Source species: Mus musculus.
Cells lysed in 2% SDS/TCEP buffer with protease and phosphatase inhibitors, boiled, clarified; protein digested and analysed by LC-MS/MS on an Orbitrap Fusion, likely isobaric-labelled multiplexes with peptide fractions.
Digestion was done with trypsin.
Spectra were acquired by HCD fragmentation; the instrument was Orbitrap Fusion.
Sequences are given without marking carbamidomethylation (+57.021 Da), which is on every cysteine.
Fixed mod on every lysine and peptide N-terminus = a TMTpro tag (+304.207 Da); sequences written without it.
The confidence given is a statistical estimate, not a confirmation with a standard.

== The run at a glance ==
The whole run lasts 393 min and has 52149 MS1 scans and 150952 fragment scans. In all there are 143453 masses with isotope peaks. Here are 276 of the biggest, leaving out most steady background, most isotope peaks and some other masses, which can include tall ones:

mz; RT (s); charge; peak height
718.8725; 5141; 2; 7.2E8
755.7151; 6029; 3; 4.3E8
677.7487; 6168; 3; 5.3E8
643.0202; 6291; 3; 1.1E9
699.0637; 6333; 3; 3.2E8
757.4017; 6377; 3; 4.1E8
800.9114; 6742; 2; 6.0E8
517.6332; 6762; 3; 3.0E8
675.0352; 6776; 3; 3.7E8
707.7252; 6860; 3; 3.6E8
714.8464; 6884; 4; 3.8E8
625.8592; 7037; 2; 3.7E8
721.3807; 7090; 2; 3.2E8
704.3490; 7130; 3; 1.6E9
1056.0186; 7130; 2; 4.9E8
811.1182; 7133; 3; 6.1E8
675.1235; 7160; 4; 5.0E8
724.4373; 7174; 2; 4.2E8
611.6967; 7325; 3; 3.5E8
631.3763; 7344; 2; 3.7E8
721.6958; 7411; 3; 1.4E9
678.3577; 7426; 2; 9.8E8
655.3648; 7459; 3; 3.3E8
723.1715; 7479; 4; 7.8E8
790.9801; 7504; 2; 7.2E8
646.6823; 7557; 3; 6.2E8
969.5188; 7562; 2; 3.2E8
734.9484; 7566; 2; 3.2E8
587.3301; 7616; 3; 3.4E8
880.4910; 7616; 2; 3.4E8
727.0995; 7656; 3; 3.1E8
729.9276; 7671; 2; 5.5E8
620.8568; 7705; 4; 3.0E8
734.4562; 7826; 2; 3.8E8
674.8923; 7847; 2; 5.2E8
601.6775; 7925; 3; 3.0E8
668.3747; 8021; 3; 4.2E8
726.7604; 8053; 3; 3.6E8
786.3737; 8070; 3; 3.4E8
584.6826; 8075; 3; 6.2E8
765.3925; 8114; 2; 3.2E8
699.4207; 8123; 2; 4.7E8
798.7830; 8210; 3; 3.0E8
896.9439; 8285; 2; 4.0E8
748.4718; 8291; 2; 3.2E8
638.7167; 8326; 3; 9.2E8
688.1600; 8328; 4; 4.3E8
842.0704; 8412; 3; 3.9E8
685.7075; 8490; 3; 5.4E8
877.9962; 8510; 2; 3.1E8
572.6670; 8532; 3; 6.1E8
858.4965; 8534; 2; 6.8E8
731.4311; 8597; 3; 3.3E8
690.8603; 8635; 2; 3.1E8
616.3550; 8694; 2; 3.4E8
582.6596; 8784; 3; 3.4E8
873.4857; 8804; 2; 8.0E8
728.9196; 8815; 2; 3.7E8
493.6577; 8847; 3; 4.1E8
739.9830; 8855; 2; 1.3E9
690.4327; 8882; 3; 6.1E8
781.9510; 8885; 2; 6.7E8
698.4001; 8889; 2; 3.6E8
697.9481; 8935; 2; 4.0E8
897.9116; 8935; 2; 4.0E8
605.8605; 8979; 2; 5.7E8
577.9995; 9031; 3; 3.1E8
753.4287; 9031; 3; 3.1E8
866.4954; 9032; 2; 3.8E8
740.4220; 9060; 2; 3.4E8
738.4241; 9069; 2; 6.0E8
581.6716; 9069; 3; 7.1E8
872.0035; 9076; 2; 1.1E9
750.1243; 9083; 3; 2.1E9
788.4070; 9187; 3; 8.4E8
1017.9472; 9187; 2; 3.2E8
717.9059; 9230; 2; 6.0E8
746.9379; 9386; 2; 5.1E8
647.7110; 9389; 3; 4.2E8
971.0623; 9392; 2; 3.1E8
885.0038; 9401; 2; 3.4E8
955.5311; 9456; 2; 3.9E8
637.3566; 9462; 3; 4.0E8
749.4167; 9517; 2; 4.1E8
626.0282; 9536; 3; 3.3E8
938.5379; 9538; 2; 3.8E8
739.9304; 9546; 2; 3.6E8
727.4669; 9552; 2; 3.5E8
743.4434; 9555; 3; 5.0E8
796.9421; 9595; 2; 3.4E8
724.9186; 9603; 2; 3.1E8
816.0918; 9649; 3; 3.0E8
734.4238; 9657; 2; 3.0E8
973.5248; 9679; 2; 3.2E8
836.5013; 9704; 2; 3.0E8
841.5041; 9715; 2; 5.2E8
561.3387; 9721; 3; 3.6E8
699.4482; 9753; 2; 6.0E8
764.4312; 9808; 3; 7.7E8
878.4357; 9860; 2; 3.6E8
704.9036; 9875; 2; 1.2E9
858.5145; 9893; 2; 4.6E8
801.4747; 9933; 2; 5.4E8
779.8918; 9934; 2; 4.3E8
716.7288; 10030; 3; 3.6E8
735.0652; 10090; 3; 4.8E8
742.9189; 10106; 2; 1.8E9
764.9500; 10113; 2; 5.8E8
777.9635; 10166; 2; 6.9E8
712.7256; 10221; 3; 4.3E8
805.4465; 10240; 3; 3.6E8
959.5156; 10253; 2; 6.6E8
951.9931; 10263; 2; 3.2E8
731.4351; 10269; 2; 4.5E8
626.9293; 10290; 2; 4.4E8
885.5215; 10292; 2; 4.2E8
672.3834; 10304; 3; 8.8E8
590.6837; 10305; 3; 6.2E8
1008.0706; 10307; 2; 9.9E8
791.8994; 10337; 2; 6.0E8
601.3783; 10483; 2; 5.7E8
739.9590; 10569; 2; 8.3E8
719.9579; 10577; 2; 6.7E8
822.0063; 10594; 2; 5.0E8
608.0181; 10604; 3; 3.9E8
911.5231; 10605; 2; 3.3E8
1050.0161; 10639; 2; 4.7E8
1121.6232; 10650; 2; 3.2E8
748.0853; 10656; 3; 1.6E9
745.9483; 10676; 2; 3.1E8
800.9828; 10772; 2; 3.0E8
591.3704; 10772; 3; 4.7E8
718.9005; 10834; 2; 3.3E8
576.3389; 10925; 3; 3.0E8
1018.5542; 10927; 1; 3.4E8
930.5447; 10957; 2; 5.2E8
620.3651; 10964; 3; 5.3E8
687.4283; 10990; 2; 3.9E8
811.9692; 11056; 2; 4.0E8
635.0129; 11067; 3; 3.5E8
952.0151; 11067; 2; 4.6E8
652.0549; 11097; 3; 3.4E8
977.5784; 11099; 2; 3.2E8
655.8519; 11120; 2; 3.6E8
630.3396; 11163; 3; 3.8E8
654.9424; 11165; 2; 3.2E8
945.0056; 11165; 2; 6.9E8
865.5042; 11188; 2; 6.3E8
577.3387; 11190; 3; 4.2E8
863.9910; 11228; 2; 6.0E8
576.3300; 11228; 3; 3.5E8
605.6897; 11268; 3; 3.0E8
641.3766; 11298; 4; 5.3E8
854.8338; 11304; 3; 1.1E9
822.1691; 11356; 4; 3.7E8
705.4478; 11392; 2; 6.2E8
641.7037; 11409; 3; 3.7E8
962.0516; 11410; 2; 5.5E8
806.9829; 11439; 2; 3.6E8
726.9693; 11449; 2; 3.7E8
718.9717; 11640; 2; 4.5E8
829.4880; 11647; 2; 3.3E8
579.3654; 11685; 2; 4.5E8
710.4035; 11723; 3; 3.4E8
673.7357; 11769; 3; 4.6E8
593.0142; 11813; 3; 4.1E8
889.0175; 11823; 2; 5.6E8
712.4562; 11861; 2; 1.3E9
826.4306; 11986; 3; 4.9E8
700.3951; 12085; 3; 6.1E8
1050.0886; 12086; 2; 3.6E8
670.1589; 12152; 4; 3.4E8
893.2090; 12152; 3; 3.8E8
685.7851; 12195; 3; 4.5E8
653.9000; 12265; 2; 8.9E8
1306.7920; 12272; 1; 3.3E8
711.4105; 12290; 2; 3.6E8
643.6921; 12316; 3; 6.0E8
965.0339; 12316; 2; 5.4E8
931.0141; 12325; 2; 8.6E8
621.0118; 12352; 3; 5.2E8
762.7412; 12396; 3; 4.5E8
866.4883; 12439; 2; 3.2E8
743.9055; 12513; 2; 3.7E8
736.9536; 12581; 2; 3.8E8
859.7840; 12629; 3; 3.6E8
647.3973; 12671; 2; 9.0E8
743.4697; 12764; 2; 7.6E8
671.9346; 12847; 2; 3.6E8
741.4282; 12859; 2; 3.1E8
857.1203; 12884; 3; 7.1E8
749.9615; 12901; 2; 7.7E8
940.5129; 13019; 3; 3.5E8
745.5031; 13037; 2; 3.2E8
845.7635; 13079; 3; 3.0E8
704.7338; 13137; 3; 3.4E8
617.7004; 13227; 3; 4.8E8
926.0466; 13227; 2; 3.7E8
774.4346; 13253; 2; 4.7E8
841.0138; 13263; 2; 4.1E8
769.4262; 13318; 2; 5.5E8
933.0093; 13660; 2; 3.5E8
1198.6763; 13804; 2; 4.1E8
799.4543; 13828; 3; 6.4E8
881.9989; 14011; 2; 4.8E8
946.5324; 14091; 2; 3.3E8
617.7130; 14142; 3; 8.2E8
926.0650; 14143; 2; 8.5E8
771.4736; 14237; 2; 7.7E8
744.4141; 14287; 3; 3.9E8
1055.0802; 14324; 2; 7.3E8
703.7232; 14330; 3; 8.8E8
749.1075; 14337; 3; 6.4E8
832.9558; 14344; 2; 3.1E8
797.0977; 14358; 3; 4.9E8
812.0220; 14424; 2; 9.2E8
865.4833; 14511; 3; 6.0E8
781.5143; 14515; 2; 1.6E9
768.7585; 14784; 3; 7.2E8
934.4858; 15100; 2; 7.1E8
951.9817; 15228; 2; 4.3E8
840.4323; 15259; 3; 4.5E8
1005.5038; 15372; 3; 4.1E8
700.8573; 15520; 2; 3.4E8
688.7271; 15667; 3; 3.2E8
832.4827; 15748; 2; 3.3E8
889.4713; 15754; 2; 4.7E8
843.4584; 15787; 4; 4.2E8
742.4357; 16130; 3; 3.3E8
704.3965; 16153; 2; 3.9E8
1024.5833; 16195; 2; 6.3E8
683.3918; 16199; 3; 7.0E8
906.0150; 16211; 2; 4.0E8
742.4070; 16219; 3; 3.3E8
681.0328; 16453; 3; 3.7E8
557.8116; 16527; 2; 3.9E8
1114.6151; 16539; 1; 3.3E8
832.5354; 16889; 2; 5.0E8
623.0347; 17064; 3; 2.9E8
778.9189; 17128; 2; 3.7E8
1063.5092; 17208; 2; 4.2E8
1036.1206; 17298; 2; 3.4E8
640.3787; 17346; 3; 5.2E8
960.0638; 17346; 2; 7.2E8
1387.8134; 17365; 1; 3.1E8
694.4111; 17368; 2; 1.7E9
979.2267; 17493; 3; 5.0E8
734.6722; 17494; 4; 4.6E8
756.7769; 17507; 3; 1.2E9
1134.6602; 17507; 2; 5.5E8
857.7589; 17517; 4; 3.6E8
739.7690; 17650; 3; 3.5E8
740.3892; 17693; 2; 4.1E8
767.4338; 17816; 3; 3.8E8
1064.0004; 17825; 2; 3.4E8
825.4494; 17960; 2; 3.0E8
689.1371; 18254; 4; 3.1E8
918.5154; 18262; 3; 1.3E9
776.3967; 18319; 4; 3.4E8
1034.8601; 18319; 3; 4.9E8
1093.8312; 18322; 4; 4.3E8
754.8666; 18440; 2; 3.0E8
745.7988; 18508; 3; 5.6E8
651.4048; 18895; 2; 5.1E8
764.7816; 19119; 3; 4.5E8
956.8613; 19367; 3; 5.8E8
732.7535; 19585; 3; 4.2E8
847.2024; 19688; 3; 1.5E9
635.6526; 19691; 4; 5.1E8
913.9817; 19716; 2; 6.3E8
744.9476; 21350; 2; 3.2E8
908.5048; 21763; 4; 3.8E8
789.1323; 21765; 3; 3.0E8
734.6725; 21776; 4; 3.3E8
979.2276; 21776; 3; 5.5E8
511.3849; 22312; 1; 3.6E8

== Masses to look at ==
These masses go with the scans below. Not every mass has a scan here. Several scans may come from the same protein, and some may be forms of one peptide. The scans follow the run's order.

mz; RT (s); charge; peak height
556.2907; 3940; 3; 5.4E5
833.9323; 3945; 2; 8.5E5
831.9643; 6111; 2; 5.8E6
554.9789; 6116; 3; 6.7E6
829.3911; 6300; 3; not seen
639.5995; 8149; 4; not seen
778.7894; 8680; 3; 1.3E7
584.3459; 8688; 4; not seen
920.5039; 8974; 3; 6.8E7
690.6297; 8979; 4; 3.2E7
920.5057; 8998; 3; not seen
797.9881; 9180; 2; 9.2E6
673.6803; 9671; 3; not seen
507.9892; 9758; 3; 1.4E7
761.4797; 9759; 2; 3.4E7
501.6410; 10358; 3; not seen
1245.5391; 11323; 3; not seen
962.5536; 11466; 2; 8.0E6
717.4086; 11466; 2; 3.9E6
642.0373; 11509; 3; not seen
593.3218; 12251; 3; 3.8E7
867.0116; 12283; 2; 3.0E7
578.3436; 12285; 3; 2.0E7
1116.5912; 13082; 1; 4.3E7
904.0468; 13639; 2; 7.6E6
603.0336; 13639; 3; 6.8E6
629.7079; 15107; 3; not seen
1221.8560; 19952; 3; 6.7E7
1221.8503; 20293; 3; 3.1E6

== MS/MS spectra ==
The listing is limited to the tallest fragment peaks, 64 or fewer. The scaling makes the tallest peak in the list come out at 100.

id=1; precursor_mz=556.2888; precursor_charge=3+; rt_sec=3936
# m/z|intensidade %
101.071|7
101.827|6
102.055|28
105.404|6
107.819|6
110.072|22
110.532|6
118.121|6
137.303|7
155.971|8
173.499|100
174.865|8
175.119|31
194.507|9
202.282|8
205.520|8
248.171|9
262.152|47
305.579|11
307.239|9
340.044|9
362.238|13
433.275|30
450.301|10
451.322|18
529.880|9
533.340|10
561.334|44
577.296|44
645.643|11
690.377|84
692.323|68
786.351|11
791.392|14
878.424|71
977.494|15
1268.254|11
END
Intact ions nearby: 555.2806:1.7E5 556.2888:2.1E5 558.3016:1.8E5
Likeliest peptide: GAQEVSVDSEVSR
Match confidence: confident, 99%
Competing matches: none found
From: Biorientation of chromosomes in cell division protein 1-like 1 (Bod1l, E9Q6J5)
Peak annotations: 690.377 [b4], 878.424 [y8], 692.323 [y6], 262.152 [y2], 577.296 [y5], 561.334 [b3], 175.119 [y1], 433.275 [b2], 102.055 [Imm-E], 977.494 [y9], 791.392 [y7], 362.238 [b1], 533.340 [a3], 101.071 [Imm-Q]

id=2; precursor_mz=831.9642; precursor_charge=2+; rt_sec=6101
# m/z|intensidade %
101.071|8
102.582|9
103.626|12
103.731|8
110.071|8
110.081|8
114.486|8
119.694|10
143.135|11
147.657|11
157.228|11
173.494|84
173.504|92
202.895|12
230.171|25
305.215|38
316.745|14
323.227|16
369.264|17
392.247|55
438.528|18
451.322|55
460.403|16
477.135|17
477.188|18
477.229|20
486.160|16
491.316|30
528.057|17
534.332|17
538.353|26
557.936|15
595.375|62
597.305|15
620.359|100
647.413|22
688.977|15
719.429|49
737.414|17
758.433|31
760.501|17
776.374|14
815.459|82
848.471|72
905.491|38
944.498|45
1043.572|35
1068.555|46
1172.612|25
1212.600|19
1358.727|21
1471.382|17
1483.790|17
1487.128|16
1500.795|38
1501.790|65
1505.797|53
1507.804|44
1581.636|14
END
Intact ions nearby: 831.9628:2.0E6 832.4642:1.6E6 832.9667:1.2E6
Likeliest peptide: SVEVEGYGSK
Match confidence: confident, 99%
Competing matches: none found
From: ATP-dependent RNA helicase DHX30 (Dhx30, Q99PU8)
Peak annotations: 620.359 [b3], 815.459 [y5], 848.471 [b5], 595.375 [y3], 451.322 [y1], 392.247 [b1], 719.429 [b4], 1068.555 [b7], 944.498 [y6], 905.491 [b6], 305.215 [cleaved tag], 1043.572 [y7], 758.433 [y4], 491.316 [b2], 538.353 [y2], 1172.612 [y8], 1212.600 [b9]

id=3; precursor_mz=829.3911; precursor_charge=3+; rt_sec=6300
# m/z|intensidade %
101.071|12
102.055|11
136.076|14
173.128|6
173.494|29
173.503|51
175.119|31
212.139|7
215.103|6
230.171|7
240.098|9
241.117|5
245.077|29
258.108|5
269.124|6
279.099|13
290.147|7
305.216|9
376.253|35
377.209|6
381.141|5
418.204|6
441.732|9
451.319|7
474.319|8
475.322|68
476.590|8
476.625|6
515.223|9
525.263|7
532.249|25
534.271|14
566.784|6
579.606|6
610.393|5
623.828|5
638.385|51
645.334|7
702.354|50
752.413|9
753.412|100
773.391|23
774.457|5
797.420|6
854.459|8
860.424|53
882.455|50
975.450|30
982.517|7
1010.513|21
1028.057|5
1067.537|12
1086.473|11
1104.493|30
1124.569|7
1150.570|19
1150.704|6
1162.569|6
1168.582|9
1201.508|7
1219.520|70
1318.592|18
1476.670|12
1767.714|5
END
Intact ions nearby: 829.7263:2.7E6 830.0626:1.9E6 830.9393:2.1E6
Likeliest peptide: AVYDEQGTVDEDSAGLNQDR
Match confidence: confident, 99%
Competing matches: none found
From: DnaJ homolog subfamily C member 9 (Dnajc9, Q91WN1)
Peak annotations: 753.412 [b4], 1219.520 [y11], 475.322 [b2], 860.424 [y8], 638.385 [b3], 882.455 [b5], 702.354 [y6], 376.253 [b1], 175.119 [y1], 975.450 [y9], 1104.493 [y10], 245.077 [internal DE], 532.249 [y4], 773.391 [y7], 1010.513 [b6], 1150.570 [b8-H2O], 1318.592 [y12], 136.076 [Imm-Y], 279.099 [internal YD], 1476.670 [y14], 1067.537 [b7], 101.071 [Imm-Q], 1086.473 [y10-H2O], 102.055 [Imm-E], 240.098 [internal EQ-H2O], 515.223 [y4-NH3], 305.216 [cleaved tag], 1168.582 [b8], 854.459 [a5], 982.517 [a6], 1201.508 [y11-H2O], 645.334 [y5], 290.147 [y2], 418.204 [y3], 215.103 [internal VD], 610.393 [a3], 258.108 [internal EQ]

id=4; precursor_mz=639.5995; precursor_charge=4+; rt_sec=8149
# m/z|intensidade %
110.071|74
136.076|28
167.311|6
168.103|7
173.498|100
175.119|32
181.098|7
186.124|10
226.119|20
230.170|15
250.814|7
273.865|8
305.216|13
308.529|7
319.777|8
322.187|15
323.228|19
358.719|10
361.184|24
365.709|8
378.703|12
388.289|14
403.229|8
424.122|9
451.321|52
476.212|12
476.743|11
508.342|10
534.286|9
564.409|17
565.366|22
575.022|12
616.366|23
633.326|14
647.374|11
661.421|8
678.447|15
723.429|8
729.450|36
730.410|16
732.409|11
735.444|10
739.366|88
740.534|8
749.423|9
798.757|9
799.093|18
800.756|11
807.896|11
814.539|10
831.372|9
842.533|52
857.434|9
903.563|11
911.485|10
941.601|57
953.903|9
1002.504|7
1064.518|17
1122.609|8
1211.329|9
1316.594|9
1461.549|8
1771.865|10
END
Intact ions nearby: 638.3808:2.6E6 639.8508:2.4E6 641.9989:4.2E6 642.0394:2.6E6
Likeliest peptide: Q[Ammonia-loss]LSILVHPDKNQDDADR
Match confidence: leaning, 70%
Competing matches: none found
From: DnaJ homolog subfamily C member 8 (Dnajc8, Q6NZB0), if the peptide is right
Peak annotations: 739.366 [y10^2], 110.071 [Imm-H], 941.601 [b6], 842.533 [b5], 729.450 [b4], 175.119 [y1], 361.184 [y3], 616.366 [b3], 633.326 [y8^2], 305.216 [cleaved tag], 575.022 [b10^3], 476.212 [y4], 807.896 [y11^2], 732.409 [b14^3], 814.539 [a5], 857.434 [y12^2], 181.098 [y3^2]

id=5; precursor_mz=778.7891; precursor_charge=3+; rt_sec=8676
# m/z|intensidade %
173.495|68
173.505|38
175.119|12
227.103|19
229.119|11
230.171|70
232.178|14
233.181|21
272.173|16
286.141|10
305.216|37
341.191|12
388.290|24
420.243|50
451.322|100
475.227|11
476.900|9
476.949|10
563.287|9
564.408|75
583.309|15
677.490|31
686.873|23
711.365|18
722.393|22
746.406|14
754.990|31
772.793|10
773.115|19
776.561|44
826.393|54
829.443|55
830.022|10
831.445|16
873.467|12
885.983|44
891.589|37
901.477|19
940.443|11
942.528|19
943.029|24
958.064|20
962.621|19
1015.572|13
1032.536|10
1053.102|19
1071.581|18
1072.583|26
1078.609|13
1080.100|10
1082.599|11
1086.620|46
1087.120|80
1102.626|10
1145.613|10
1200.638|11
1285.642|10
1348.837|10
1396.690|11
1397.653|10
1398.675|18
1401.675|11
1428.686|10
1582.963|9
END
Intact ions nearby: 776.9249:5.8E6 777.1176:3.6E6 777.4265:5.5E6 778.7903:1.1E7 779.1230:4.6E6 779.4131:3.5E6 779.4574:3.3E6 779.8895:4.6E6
Likeliest peptide: DYQDNKADVILK
Match confidence: confident, 99%
Competing matches: none found
From: Eukaryotic translation initiation factor 1A, X-chromosomal (Eif1ax, Q8BMJ3) (or a close relative)
Peak annotations: 451.322 [y1], 564.408 [y2], 829.443 [b9^2], 826.393 [b4], 420.243 [b1], 776.561 [y4], 885.983 [b10^2], 891.589 [y5], 305.216 [cleaved tag], 677.490 [y3], 754.990 [y8^2], 943.029 [b11^2 isotope], 686.873 [b6^2], 722.393 [b7^2], 958.064 [y11^2], 962.621 [y6], 773.115 [p-NH3^3], 942.528 [b11^2], 711.365 [b3], 583.309 [b2], 940.443 [b5], 286.141 [internal ADV], 772.793 [p-H2O^3]

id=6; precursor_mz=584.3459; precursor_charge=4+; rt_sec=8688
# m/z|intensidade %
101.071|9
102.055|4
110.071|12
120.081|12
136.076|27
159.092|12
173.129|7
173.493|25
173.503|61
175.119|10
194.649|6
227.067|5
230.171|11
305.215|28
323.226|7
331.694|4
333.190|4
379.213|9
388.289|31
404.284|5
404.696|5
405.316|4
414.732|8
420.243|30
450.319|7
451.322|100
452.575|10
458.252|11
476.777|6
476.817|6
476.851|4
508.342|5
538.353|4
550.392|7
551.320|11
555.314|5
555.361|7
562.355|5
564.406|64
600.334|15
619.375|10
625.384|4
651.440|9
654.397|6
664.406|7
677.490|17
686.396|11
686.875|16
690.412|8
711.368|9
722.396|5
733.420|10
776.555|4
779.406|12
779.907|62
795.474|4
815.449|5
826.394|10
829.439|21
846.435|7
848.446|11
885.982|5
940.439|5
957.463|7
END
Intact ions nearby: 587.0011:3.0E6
The same neutral mass as scan 5, in a different charge state and at about the same time. Recurring here: scan 5's b6^2, b7^2, b9^2, b10^2, y1, y2, y3 and y4.
Likeliest peptide: DYQDNKADVILK
Match confidence: confident, 99%
Competing matches: none found
From: Eukaryotic translation initiation factor 1A, X-chromosomal (Eif1ax, Q8BMJ3) (or a close relative)
Peak annotations: 451.322 [y1], 564.406 [y2], 779.907 [b8^2], 420.243 [b1], 305.215 [cleaved tag], 136.076 [Imm-Y], 829.439 [b9^2], 677.490 [y3], 686.875 [b6^2], 826.394 [b4], 619.375 [internal KAD], 733.420 [internal DNKA], 711.368 [b3], 101.071 [Imm-Q], 555.314 [a2], 885.982 [b10^2], 722.396 [b7^2], 940.439 [b5], 776.555 [y4]

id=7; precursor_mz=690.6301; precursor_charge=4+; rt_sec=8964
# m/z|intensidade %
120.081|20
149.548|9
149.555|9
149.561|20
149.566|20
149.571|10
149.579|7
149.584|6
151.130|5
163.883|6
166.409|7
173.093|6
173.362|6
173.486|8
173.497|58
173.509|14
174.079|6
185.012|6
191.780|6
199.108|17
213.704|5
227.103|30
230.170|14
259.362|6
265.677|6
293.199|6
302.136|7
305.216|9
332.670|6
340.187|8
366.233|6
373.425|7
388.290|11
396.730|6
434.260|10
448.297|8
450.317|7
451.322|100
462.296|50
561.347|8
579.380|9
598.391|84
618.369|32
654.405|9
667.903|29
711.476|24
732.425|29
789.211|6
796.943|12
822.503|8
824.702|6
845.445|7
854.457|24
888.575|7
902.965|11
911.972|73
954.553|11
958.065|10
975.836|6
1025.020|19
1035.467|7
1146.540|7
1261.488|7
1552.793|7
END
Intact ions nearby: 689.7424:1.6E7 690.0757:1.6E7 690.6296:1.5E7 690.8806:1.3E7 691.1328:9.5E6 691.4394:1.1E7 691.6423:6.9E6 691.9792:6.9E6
Likeliest peptide: EGKPTNVEEDDPELFK
Match confidence: confident, 99%
Competing matches: none found
From: DnaJ homolog subfamily C member 8 (Dnajc8, Q6NZB0)
Peak annotations: 451.322 [y1], 598.391 [y2], 911.972 [b11^2], 462.296 [b3^2], 618.369 [b6^2], 227.103 [internal PE], 667.903 [b7^2], 732.425 [b8^2], 711.476 [y3], 854.457 [b10^2], 120.081 [Imm-F], 1025.020 [b13^2], 199.108 [internal PT], 796.943 [b9^2], 902.965 [b11-H2O^2], 434.260 [b1], 305.216 [cleaved tag], 561.347 [b5^2], 340.187 [internal PEL], 822.503 [y4-H2O]

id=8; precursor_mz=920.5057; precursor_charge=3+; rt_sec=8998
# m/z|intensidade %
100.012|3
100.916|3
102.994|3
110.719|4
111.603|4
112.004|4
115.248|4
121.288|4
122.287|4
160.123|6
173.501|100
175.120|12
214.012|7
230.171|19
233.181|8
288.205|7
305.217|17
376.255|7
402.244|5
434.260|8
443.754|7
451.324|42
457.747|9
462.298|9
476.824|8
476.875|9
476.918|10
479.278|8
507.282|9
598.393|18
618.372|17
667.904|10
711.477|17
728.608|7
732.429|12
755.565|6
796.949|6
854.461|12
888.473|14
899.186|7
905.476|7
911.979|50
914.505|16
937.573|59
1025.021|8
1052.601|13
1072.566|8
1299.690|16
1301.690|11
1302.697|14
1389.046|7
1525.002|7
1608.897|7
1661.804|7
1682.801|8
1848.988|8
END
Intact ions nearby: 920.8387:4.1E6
The same neutral mass as scan 7, at another charge. Recurring here: that scan's b8^2, b9^2, b10^2, b11^2, b13^2, y1, y2 and y3.
Likeliest peptide: EGKPTNVEEDDPELFK
Match confidence: confident, 99%
Competing matches: none found
From: DnaJ homolog subfamily C member 8 (Dnajc8, Q6NZB0)
Peak annotations: 937.573 [y5], 911.979 [b11^2], 451.324 [y1], 598.393 [y2], 711.477 [y3], 618.372 [b6^2], 305.217 [cleaved tag], 914.505 [p-H2O^3], 1052.601 [y6], 732.429 [b8^2], 854.461 [b10^2], 667.904 [b7^2], 462.298 [b3^2], 1025.021 [b13^2], 434.260 [b1], 1072.566 [b14-H2O^2], 796.949 [b9^2]

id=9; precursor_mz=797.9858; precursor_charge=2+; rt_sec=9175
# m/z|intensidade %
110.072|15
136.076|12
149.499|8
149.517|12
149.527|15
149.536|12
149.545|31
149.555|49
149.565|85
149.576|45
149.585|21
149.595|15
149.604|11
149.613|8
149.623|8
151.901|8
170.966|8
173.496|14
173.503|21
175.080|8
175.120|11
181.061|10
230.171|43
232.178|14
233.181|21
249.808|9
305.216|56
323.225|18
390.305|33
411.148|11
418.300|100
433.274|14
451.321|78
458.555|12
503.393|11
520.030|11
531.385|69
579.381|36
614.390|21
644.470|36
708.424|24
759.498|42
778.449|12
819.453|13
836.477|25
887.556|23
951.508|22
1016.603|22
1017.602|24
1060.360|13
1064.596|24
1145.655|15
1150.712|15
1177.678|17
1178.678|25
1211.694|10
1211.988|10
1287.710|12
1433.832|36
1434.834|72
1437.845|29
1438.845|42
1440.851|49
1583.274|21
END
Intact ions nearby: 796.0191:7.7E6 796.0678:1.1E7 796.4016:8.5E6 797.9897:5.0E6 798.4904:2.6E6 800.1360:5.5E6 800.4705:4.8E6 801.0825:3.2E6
Likeliest peptide: LLLDQEQK
Match confidence: confident, 99%
Competing matches: none found
From: DnaJ homolog subfamily C member 8 (Dnajc8, Q6NZB0)
Peak annotations: 418.300 [b1], 451.321 [y1], 531.385 [b2], 305.216 [cleaved tag], 759.498 [b4], 579.381 [y2], 644.470 [b3], 390.305 [a1], 836.477 [y4], 1178.678 [y7 isotope], 1064.596 [y6], 1017.602 [b6 isotope], 708.424 [y3], 887.556 [b5], 1016.603 [b6], 951.508 [y5], 1177.678 [y7], 819.453 [y4-NH3], 503.393 [a2]

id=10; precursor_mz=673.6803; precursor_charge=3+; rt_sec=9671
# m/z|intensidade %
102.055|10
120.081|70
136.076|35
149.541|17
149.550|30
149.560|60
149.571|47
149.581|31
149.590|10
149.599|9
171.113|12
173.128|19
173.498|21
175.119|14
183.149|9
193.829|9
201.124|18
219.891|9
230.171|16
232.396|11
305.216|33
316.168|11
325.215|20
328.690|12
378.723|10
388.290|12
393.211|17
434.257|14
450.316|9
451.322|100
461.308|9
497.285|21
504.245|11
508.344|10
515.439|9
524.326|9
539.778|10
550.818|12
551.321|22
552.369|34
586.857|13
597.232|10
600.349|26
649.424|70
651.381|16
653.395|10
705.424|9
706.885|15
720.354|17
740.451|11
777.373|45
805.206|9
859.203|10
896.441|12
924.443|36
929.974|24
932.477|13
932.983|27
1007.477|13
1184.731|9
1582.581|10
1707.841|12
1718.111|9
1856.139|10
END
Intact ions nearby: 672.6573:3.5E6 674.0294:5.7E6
Likeliest peptide: EGNDGFTVDMPTK
Match confidence: fairly confident, 90%
Competing matches: none found
From: Biorientation of chromosomes in cell division protein 1-like 1 (Bod1l, E9Q6J5)
Peak annotations: 451.322 [y1], 649.424 [y3], 120.081 [Imm-F], 777.373 [b5], 924.443 [b6], 552.369 [y2], 305.216 [cleaved tag], 325.215 [y3^2], 720.354 [b4], 434.257 [b1], 1007.477 [b7-H2O], 102.055 [Imm-E]

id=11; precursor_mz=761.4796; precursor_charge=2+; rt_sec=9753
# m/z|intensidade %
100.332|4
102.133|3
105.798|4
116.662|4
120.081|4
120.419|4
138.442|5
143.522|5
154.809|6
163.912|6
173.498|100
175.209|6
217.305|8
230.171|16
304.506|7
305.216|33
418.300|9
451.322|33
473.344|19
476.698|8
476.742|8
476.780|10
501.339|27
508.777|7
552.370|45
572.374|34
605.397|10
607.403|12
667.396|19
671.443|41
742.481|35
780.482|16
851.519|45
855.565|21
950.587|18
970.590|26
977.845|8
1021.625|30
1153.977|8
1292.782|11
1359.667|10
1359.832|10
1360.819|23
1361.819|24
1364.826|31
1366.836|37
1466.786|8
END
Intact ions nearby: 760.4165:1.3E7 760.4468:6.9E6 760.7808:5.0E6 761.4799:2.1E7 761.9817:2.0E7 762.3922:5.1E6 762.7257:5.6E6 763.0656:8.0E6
Likeliest peptide: PVAVALDTK
Match confidence: fairly confident, 90%
Competing matches: none found
From: Pyruvate kinase PKM (Pkm, P52480)
Peak annotations: 552.370 [y2], 851.519 [y5], 671.443 [b4], 742.481 [b5], 572.374 [b3], 451.322 [y1], 305.216 [cleaved tag], 1021.625 [y7], 501.339 [b2], 970.590 [b7], 855.565 [b6], 667.396 [y3], 473.344 [a2], 950.587 [y6], 780.482 [y4]

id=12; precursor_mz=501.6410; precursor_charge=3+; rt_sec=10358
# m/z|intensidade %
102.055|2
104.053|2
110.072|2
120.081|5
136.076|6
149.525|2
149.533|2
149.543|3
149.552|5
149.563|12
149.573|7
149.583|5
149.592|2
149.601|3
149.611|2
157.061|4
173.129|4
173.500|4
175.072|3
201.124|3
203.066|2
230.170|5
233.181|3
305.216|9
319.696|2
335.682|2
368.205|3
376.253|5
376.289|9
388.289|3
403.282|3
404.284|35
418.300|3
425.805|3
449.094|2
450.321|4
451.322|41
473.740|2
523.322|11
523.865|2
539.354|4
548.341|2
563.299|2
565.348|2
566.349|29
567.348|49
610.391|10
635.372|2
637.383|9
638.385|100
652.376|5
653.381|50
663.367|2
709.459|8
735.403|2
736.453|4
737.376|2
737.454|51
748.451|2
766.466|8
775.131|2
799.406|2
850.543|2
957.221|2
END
Likeliest peptide: VYAVLSDK
Match confidence: confident, 99%
Competing matches: none found
From: DnaJ homolog subfamily C member 9 (Dnajc9, Q91WN1)
Peak annotations: 638.385 [b3], 737.454 [b4], 653.381 [y3], 567.348 [b2], 451.322 [y1], 404.284 [b1], 566.349 [y2], 610.391 [a3], 305.216 [cleaved tag], 376.289 [a1], 709.459 [a4], 766.466 [y4], 136.076 [Imm-Y], 173.129 [internal LS-CO], 539.354 [a2], 175.072 [internal SD-CO], 201.124 [internal LS], 548.341 [y2-H2O], 748.451 [y4-H2O], 635.372 [y3-H2O], 850.543 [b5], 203.066 [internal SD]

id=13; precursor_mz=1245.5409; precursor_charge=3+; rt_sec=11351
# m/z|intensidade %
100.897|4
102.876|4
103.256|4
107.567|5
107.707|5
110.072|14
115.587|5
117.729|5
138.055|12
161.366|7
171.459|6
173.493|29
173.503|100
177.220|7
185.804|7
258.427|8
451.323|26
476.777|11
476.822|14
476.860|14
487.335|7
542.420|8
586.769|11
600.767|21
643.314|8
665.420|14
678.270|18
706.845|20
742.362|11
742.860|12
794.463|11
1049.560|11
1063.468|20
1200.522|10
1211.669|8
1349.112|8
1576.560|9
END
Likeliest peptide: none found

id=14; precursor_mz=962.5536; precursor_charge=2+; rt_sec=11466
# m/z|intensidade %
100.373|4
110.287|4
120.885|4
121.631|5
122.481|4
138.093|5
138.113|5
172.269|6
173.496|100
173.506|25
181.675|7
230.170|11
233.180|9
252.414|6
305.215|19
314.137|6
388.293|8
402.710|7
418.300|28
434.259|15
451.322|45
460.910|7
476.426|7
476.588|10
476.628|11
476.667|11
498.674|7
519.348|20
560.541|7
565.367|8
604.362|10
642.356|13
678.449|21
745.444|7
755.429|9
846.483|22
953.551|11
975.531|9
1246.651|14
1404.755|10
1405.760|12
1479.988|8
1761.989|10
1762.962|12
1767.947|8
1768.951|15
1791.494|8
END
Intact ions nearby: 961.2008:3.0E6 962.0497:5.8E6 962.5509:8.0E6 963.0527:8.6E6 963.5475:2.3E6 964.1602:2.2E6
Likeliest peptide: ELGLEEGVDNLK
Match confidence: confident, 98%
Competing matches: none found
From: DnaJ homolog subfamily C member 9 (Dnajc9, Q91WN1)
Peak annotations: 451.322 [y1], 846.483 [b5], 678.449 [y3], 519.348 [a2], 305.215 [cleaved tag], 434.259 [b1], 1246.651 [b9], 953.551 [p-H2O^2], 604.362 [b3], 975.531 [b6]

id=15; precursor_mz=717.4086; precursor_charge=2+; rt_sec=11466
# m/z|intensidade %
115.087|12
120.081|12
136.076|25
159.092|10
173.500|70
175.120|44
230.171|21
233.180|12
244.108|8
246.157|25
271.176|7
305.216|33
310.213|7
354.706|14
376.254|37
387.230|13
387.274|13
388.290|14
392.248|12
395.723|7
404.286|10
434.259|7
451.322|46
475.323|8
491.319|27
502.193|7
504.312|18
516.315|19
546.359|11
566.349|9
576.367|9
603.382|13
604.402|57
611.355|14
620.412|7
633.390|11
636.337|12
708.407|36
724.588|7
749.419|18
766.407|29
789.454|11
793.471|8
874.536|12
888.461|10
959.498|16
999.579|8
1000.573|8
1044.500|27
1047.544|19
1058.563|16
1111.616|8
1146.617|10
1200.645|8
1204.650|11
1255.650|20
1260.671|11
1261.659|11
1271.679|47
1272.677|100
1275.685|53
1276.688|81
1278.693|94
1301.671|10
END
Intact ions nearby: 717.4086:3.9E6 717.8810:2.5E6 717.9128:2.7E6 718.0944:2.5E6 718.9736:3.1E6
Likeliest peptide: AVAGWEEVLR
Match confidence: confident, 99%
Competing matches: none found
From: ATP-dependent RNA helicase DHX30 (Dhx30, Q99PU8)
Peak annotations: 175.120 [y1], 376.254 [b1], 708.407 [p-H2O^2], 305.216 [cleaved tag], 1047.544 [b7], 516.315 [y4], 1058.563 [y9], 959.498 [y8], 387.274 [y3], 603.382 [b4], 546.359 [b3], 789.454 [b5], 159.092 [Imm-W], 1146.617 [b8], 888.461 [y7], 475.323 [b2], 502.193 [internal GWEE], 271.176 [y2-NH3]

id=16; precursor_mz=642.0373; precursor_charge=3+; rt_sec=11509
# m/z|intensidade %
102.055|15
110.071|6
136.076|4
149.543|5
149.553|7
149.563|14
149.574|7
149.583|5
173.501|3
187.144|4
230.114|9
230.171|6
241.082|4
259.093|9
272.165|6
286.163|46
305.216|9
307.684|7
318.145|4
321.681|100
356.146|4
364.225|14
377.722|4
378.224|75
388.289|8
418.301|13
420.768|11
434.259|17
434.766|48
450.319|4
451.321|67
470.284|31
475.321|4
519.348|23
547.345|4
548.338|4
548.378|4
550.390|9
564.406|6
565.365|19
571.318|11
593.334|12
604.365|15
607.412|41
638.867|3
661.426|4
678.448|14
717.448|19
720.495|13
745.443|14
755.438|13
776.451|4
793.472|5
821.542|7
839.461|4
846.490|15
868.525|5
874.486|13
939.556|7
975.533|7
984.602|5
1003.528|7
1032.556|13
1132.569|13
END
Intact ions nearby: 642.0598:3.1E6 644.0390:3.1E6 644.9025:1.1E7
Same neutral mass as scan 14, at another charge. Recurring here: scan 14's b1, b3, b5, b6, y1 and y3.
Likeliest peptide: ELGLEEGVDNLK
Match confidence: confident, 99%
Competing matches: none found
From: DnaJ homolog subfamily C member 9 (Dnajc9, Q91WN1)
Peak annotations: 451.321 [y1], 519.348 [a2], 717.448 [b4], 434.259 [b1], 604.365 [b3], 846.490 [b5], 102.055 [Imm-E], 678.448 [y3], 1032.556 [b7], 305.216 [cleaved tag], 975.533 [b6], 564.406 [y2], 793.472 [y4], 776.451 [y4-NH3], 547.345 [b2], 661.426 [y3-NH3]
Apparently also in the isolation window: EHALLAYTLGVK (3+, m/z 641.73): 550.390 [y2], 571.318 [b2], 607.412 [y3], 720.495 [y4], 755.438 [b4], 821.542 [y5], 868.525 [b5], 939.556 [b6], 984.602 [y6]

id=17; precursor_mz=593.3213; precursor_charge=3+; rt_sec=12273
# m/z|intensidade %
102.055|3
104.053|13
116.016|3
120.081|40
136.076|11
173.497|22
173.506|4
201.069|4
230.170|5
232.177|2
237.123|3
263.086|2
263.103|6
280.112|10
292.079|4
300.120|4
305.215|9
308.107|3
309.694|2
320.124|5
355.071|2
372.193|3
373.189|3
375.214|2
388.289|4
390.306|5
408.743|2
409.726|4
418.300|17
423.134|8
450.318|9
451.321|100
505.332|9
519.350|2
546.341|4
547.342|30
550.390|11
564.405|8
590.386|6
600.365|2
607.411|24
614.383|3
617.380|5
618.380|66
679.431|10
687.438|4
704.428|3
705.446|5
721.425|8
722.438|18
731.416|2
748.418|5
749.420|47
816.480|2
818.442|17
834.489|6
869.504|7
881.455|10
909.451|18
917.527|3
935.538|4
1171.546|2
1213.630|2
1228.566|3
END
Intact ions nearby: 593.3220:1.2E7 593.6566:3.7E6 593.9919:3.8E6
Likeliest peptide: LEAMCFDGVK
Match confidence: confident, 99%
Competing matches: none found
From: Eukaryotic translation initiation factor 1A, X-chromosomal (Eif1ax, Q8BMJ3)
Peak annotations: 451.321 [y1], 618.380 [b3], 749.420 [b4], 120.081 [Imm-F], 547.342 [b2], 607.411 [y3], 722.438 [y4], 909.451 [b5], 418.300 [b1], 104.053 [Imm-M], 550.390 [y2], 280.112 [internal CF-CO], 881.455 [a5], 305.215 [cleaved tag], 423.134 [internal CFD], 721.425 [a4], 869.504 [y5], 263.103 [internal FD], 590.386 [a3], 390.306 [a1], 320.124 [internal FDG], 292.079 [internal MC], 1228.566 [b8], 308.107 [internal CF], 102.055 [Imm-E], 704.428 [y4-H2O], 519.350 [a2], 731.416 [b4-H2O], 1171.546 [b7], 600.365 [b3-H2O]

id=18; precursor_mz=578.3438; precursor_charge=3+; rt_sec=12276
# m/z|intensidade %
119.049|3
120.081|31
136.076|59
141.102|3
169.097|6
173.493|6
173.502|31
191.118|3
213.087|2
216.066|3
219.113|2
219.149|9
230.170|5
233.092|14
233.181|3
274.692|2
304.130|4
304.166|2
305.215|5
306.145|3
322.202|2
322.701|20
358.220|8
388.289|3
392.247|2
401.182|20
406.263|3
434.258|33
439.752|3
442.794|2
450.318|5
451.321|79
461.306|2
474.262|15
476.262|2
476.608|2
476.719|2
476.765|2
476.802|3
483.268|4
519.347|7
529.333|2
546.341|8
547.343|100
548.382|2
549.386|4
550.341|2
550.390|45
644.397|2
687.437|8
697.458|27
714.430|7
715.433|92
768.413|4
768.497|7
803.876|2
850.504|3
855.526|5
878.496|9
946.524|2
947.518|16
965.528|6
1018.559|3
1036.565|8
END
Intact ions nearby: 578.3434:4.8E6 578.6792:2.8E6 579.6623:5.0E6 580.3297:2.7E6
Likeliest peptide: EIPAYSAFVK
Match confidence: confident, 99%
Competing matches: none found
From: DnaJ homolog subfamily C member 9 (Dnajc9, Q91WN1)
Peak annotations: 547.343 [b2], 715.433 [b4], 451.321 [y1], 136.076 [Imm-Y], 550.390 [y2], 434.258 [b1], 120.081 [Imm-F], 697.458 [y3], 947.518 [b6-H2O], 878.496 [b5], 1036.565 [b7], 687.437 [a4], 519.347 [a2], 768.497 [y4], 169.097 [internal PA], 965.528 [b6], 305.215 [cleaved tag], 855.526 [y5], 1018.559 [b7-H2O], 406.263 [a1], 141.102 [internal PA-CO], 850.504 [a5], 306.145 [internal SAF], 191.118 [internal AF-CO], 219.113 [internal AF], 644.397 [b3], 529.333 [b2-H2O]

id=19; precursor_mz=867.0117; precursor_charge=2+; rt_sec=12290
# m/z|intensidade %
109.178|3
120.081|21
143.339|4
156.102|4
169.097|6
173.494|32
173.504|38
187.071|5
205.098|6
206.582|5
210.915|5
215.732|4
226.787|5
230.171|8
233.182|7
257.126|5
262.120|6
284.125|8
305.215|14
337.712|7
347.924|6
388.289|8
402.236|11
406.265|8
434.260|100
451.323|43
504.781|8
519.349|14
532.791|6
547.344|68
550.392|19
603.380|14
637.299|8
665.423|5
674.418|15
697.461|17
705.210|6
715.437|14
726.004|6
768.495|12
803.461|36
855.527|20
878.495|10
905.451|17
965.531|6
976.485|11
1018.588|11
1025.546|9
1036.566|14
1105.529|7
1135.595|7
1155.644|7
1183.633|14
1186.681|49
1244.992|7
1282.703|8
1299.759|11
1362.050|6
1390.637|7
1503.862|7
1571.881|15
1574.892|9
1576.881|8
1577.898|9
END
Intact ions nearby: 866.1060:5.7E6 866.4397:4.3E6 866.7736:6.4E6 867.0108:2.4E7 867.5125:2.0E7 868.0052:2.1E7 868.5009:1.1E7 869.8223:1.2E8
The same neutral mass as scan 18, in a different charge state and at about the same time. Recurring here: that scan's b5, b6, b7, y1, y2, y3, y4 and y5.
Likeliest peptide: EIPAYSAFVK
Match confidence: confident, 99%
Competing matches: none found
From: DnaJ homolog subfamily C member 9 (Dnajc9, Q91WN1)
Peak annotations: 434.260 [b1], 547.344 [b2], 1186.681 [y8], 451.323 [y1], 120.081 [Imm-F], 855.527 [y5], 550.392 [y2], 697.461 [y3], 305.215 [cleaved tag], 1183.633 [b8], 519.349 [a2], 715.437 [b4], 1036.566 [b7], 768.495 [y4], 1018.588 [y6], 1299.759 [y9], 878.495 [b5], 406.265 [a1], 1282.703 [b9], 637.299 [internal PAYSAF], 1155.644 [a8], 965.531 [b6], 169.097 [internal PA]
Apparently also in the isolation window: GLGAAEFGGAAGEVEAPGETFAQR (3+, m/z 866.10): 603.380 [b4], 674.418 [b5], 803.461 [b6], 905.451 [y8], 976.485 [y9], 1105.529 [y10]

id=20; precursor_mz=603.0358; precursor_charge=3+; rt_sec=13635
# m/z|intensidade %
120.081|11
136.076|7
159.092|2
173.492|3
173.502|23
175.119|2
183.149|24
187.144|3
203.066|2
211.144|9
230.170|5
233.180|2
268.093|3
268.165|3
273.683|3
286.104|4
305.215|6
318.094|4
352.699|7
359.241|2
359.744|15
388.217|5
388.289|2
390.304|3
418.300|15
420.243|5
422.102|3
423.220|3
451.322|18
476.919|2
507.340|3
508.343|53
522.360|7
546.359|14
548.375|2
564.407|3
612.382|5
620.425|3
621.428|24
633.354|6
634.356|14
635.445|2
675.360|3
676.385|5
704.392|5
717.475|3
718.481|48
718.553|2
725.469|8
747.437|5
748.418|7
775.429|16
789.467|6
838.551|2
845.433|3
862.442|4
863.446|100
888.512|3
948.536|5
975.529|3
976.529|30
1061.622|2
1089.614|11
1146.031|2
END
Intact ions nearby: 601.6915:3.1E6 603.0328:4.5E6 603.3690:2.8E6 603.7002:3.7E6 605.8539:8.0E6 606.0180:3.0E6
Likeliest peptide: LQSDDILPLGK
Match confidence: confident, 99%
Competing matches: none found
From: ATP-dependent RNA helicase DHX30 (Dhx30, Q99PU8)
Peak annotations: 863.446 [b5], 508.343 [y2], 718.481 [y4], 976.529 [b6], 621.428 [y3], 183.149 [internal LP-CO], 451.322 [y1], 359.744 [y4^2], 418.300 [b1], 546.359 [b2], 1089.614 [b7], 211.144 [internal LP], 748.418 [b4], 305.215 [cleaved tag], 948.536 [a6], 318.094 [internal SDD], 268.165 [internal PLG], 390.304 [a1], 845.433 [b5-H2O], 1061.622 [a7], 203.066 [internal SD]

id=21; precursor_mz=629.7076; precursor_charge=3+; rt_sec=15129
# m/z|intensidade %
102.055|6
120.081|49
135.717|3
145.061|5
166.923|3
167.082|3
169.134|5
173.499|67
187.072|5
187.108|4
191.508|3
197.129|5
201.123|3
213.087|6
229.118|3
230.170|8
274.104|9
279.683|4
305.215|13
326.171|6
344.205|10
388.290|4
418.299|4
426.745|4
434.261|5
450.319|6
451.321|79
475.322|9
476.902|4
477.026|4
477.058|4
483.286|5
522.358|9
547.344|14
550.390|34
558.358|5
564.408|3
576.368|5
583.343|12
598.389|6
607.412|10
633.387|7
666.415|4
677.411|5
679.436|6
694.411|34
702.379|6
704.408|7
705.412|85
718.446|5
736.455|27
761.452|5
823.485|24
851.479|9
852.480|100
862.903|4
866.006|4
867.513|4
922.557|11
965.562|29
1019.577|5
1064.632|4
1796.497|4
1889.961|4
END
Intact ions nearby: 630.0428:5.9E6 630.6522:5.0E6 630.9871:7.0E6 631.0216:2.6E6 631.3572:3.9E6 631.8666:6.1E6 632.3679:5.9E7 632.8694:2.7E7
Likeliest peptide: EIFSAQRGSRK
Match confidence: leaning, 70%
Competing matches: none found
From: Collagen alpha-6(VI) chain (Col6a6, Q8C6K9), if the peptide is right
Peak annotations: 852.480 [b5], 451.321 [y1], 120.081 [Imm-F], 694.411 [b3], 547.344 [b2], 305.215 [cleaved tag], 102.055 [Imm-E], 434.261 [b1], 666.415 [a3]

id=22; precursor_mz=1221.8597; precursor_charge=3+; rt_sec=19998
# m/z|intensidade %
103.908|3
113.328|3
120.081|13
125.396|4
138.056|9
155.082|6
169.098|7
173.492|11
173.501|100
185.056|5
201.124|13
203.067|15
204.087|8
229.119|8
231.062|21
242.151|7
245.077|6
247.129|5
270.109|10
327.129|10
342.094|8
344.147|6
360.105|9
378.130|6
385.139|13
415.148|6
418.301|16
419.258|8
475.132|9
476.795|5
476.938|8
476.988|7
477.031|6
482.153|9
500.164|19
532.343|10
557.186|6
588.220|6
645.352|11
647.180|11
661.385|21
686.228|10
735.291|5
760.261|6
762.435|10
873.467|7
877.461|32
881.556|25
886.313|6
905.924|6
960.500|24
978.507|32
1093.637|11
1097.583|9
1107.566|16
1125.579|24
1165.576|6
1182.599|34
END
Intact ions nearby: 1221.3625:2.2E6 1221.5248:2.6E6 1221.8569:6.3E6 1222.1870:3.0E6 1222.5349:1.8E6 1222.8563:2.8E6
Likeliest peptide: INETDTFGPGDDDEIQFDDIGDDDEDIDDI with an M+1 precursor
Match confidence: fairly confident, 90%
Competing matches: none found
From: Eukaryotic translation initiation factor 1A, X-chromosomal (Eif1ax, Q8BMJ3) (or a close relative)
Peak annotations: 1182.599 [b8], 877.461 [b5], 978.507 [b6], 960.500 [b6-H2O], 1125.579 [b7], 661.385 [b3], 500.164 [internal PGDDD], 1107.566 [b7-H2O], 418.301 [b1], 385.139 [internal PGDD], 120.081 [Imm-F], 532.343 [b2], 327.129 [internal GPGD], 270.109 [internal PGD], 762.435 [b4], 1097.583 [a7], 360.105 [internal DDE], 475.132 [internal DDDE], 342.094 [internal DDE-H2O], 229.119 [y2-H2O], 344.147 [y3-H2O], 1165.576 [b8-NH3], 378.130 [internal FDD], 247.129 [y2]

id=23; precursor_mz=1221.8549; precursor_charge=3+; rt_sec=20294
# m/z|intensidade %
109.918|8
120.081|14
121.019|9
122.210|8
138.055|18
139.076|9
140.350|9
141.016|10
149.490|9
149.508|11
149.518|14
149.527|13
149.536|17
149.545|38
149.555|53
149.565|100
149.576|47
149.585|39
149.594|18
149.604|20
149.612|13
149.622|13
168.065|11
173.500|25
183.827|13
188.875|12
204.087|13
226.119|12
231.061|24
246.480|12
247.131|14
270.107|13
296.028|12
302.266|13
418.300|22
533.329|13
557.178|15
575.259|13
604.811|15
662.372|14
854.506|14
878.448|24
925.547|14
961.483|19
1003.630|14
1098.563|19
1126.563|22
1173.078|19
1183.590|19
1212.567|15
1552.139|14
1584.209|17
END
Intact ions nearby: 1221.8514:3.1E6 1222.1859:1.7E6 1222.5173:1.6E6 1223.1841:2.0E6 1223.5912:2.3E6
Likeliest peptide: IN[Deamidated]ETDTFGPGDDDEIQFDDIGDDDEDIDDI
Match confidence: tentative, 60%
Competing matches: none found
From: Eukaryotic translation initiation factor 1A, X-chromosomal (Eif1ax, Q8BMJ3) (or a close relative), if the peptide is right
Peak annotations: 878.448 [b5], 1126.563 [b7], 418.300 [b1], 961.483 [b6-H2O], 1183.590 [b8], 662.372 [b3], 120.081 [Imm-F], 247.131 [y2], 533.329 [b2]

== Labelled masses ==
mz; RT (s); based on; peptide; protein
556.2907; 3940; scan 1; GAQEVSVDSEVSR; Bod1l
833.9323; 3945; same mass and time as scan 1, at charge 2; GAQEVSVDSEVSR; Bod1l
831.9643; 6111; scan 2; SVEVEGYGSK; Dhx30
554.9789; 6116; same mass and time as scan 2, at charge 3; SVEVEGYGSK; Dhx30
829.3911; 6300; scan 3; AVYDEQGTVDEDSAGLNQDR; Dnajc9
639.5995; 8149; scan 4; Q[Ammonia-loss]LSILVHPDKNQDDADR (uncertain); Dnajc8, if the peptide is right
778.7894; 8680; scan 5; DYQDNKADVILK; Eif1ax (or a close relative)
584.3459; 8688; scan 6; DYQDNKADVILK; Eif1ax (or a close relative)
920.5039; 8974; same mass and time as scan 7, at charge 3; EGKPTNVEEDDPELFK; Dnajc8
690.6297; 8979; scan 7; EGKPTNVEEDDPELFK; Dnajc8
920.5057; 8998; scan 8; EGKPTNVEEDDPELFK; Dnajc8
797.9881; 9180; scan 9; LLLDQEQK; Dnajc8
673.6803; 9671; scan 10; EGNDGFTVDMPTK; Bod1l
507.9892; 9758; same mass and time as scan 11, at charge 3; PVAVALDTK; Pkm
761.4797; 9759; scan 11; PVAVALDTK; Pkm
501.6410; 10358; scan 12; VYAVLSDK; Dnajc9
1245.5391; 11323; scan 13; unassigned; -
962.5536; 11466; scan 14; ELGLEEGVDNLK; Dnajc9
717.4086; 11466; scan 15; AVAGWEEVLR; Dhx30
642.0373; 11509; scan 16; ELGLEEGVDNLK; Dnajc9
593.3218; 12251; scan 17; LEAMCFDGVK; Eif1ax
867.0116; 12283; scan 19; EIPAYSAFVK; Dnajc9
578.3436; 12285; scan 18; EIPAYSAFVK; Dnajc9
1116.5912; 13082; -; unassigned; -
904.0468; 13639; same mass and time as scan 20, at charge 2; LQSDDILPLGK; Dhx30
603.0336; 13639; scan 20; LQSDDILPLGK; Dhx30
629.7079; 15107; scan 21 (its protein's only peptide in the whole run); EIFSAQRGSRK (uncertain); Col6a6, if the peptide is right (rests on one peptide)
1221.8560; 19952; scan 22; INETDTFGPGDDDEIQFDDIGDDDEDIDDI with an M+1 precursor; Eif1ax (or a close relative)
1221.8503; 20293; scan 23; IN[Deamidated]ETDTFGPGDDDEIQFDDIGDDDEDIDDI (uncertain); Eif1ax (or a close relative), if the peptide is right

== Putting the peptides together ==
- Scans 1 and 10: 2 peptides of Biorientation of chromosomes in cell division protein 1-like 1 (Bod1l, E9Q6J5). These scans cover residues 1222-1234 and 1342-1354 of its 3032 residues.
- Scans 2, 15 and 20: 3 peptides of ATP-dependent RNA helicase DHX30 (Dhx30, Q99PU8). These scans cover residues 119-128, 401-411 and 965-974 of its 1217 residues.
- Scans 3, 12, 14, 16, 18 and 19: 4 peptides of DnaJ homolog subfamily C member 9 (Dnajc9, Q91WN1). These scans cover residues 65-72, 76-95, 171-180 and 206-217 of its 259 residues.
- Scans 5, 6, 17 and 22: 3 peptides of Eukaryotic translation initiation factor 1A, X-chromosomal (Eif1ax, Q8BMJ3). These scans cover residues 47-56, 83-94 and 115-144 of its 144 residues. 2 of the peptides could also come from a close relative. Scan 23 may belong here too.
- Scans 7, 8 and 9: 2 peptides of DnaJ homolog subfamily C member 8 (Dnajc8, Q6NZB0). These scans cover residues 109-116 and 144-159 of its 253 residues. Scan 4 may belong here too.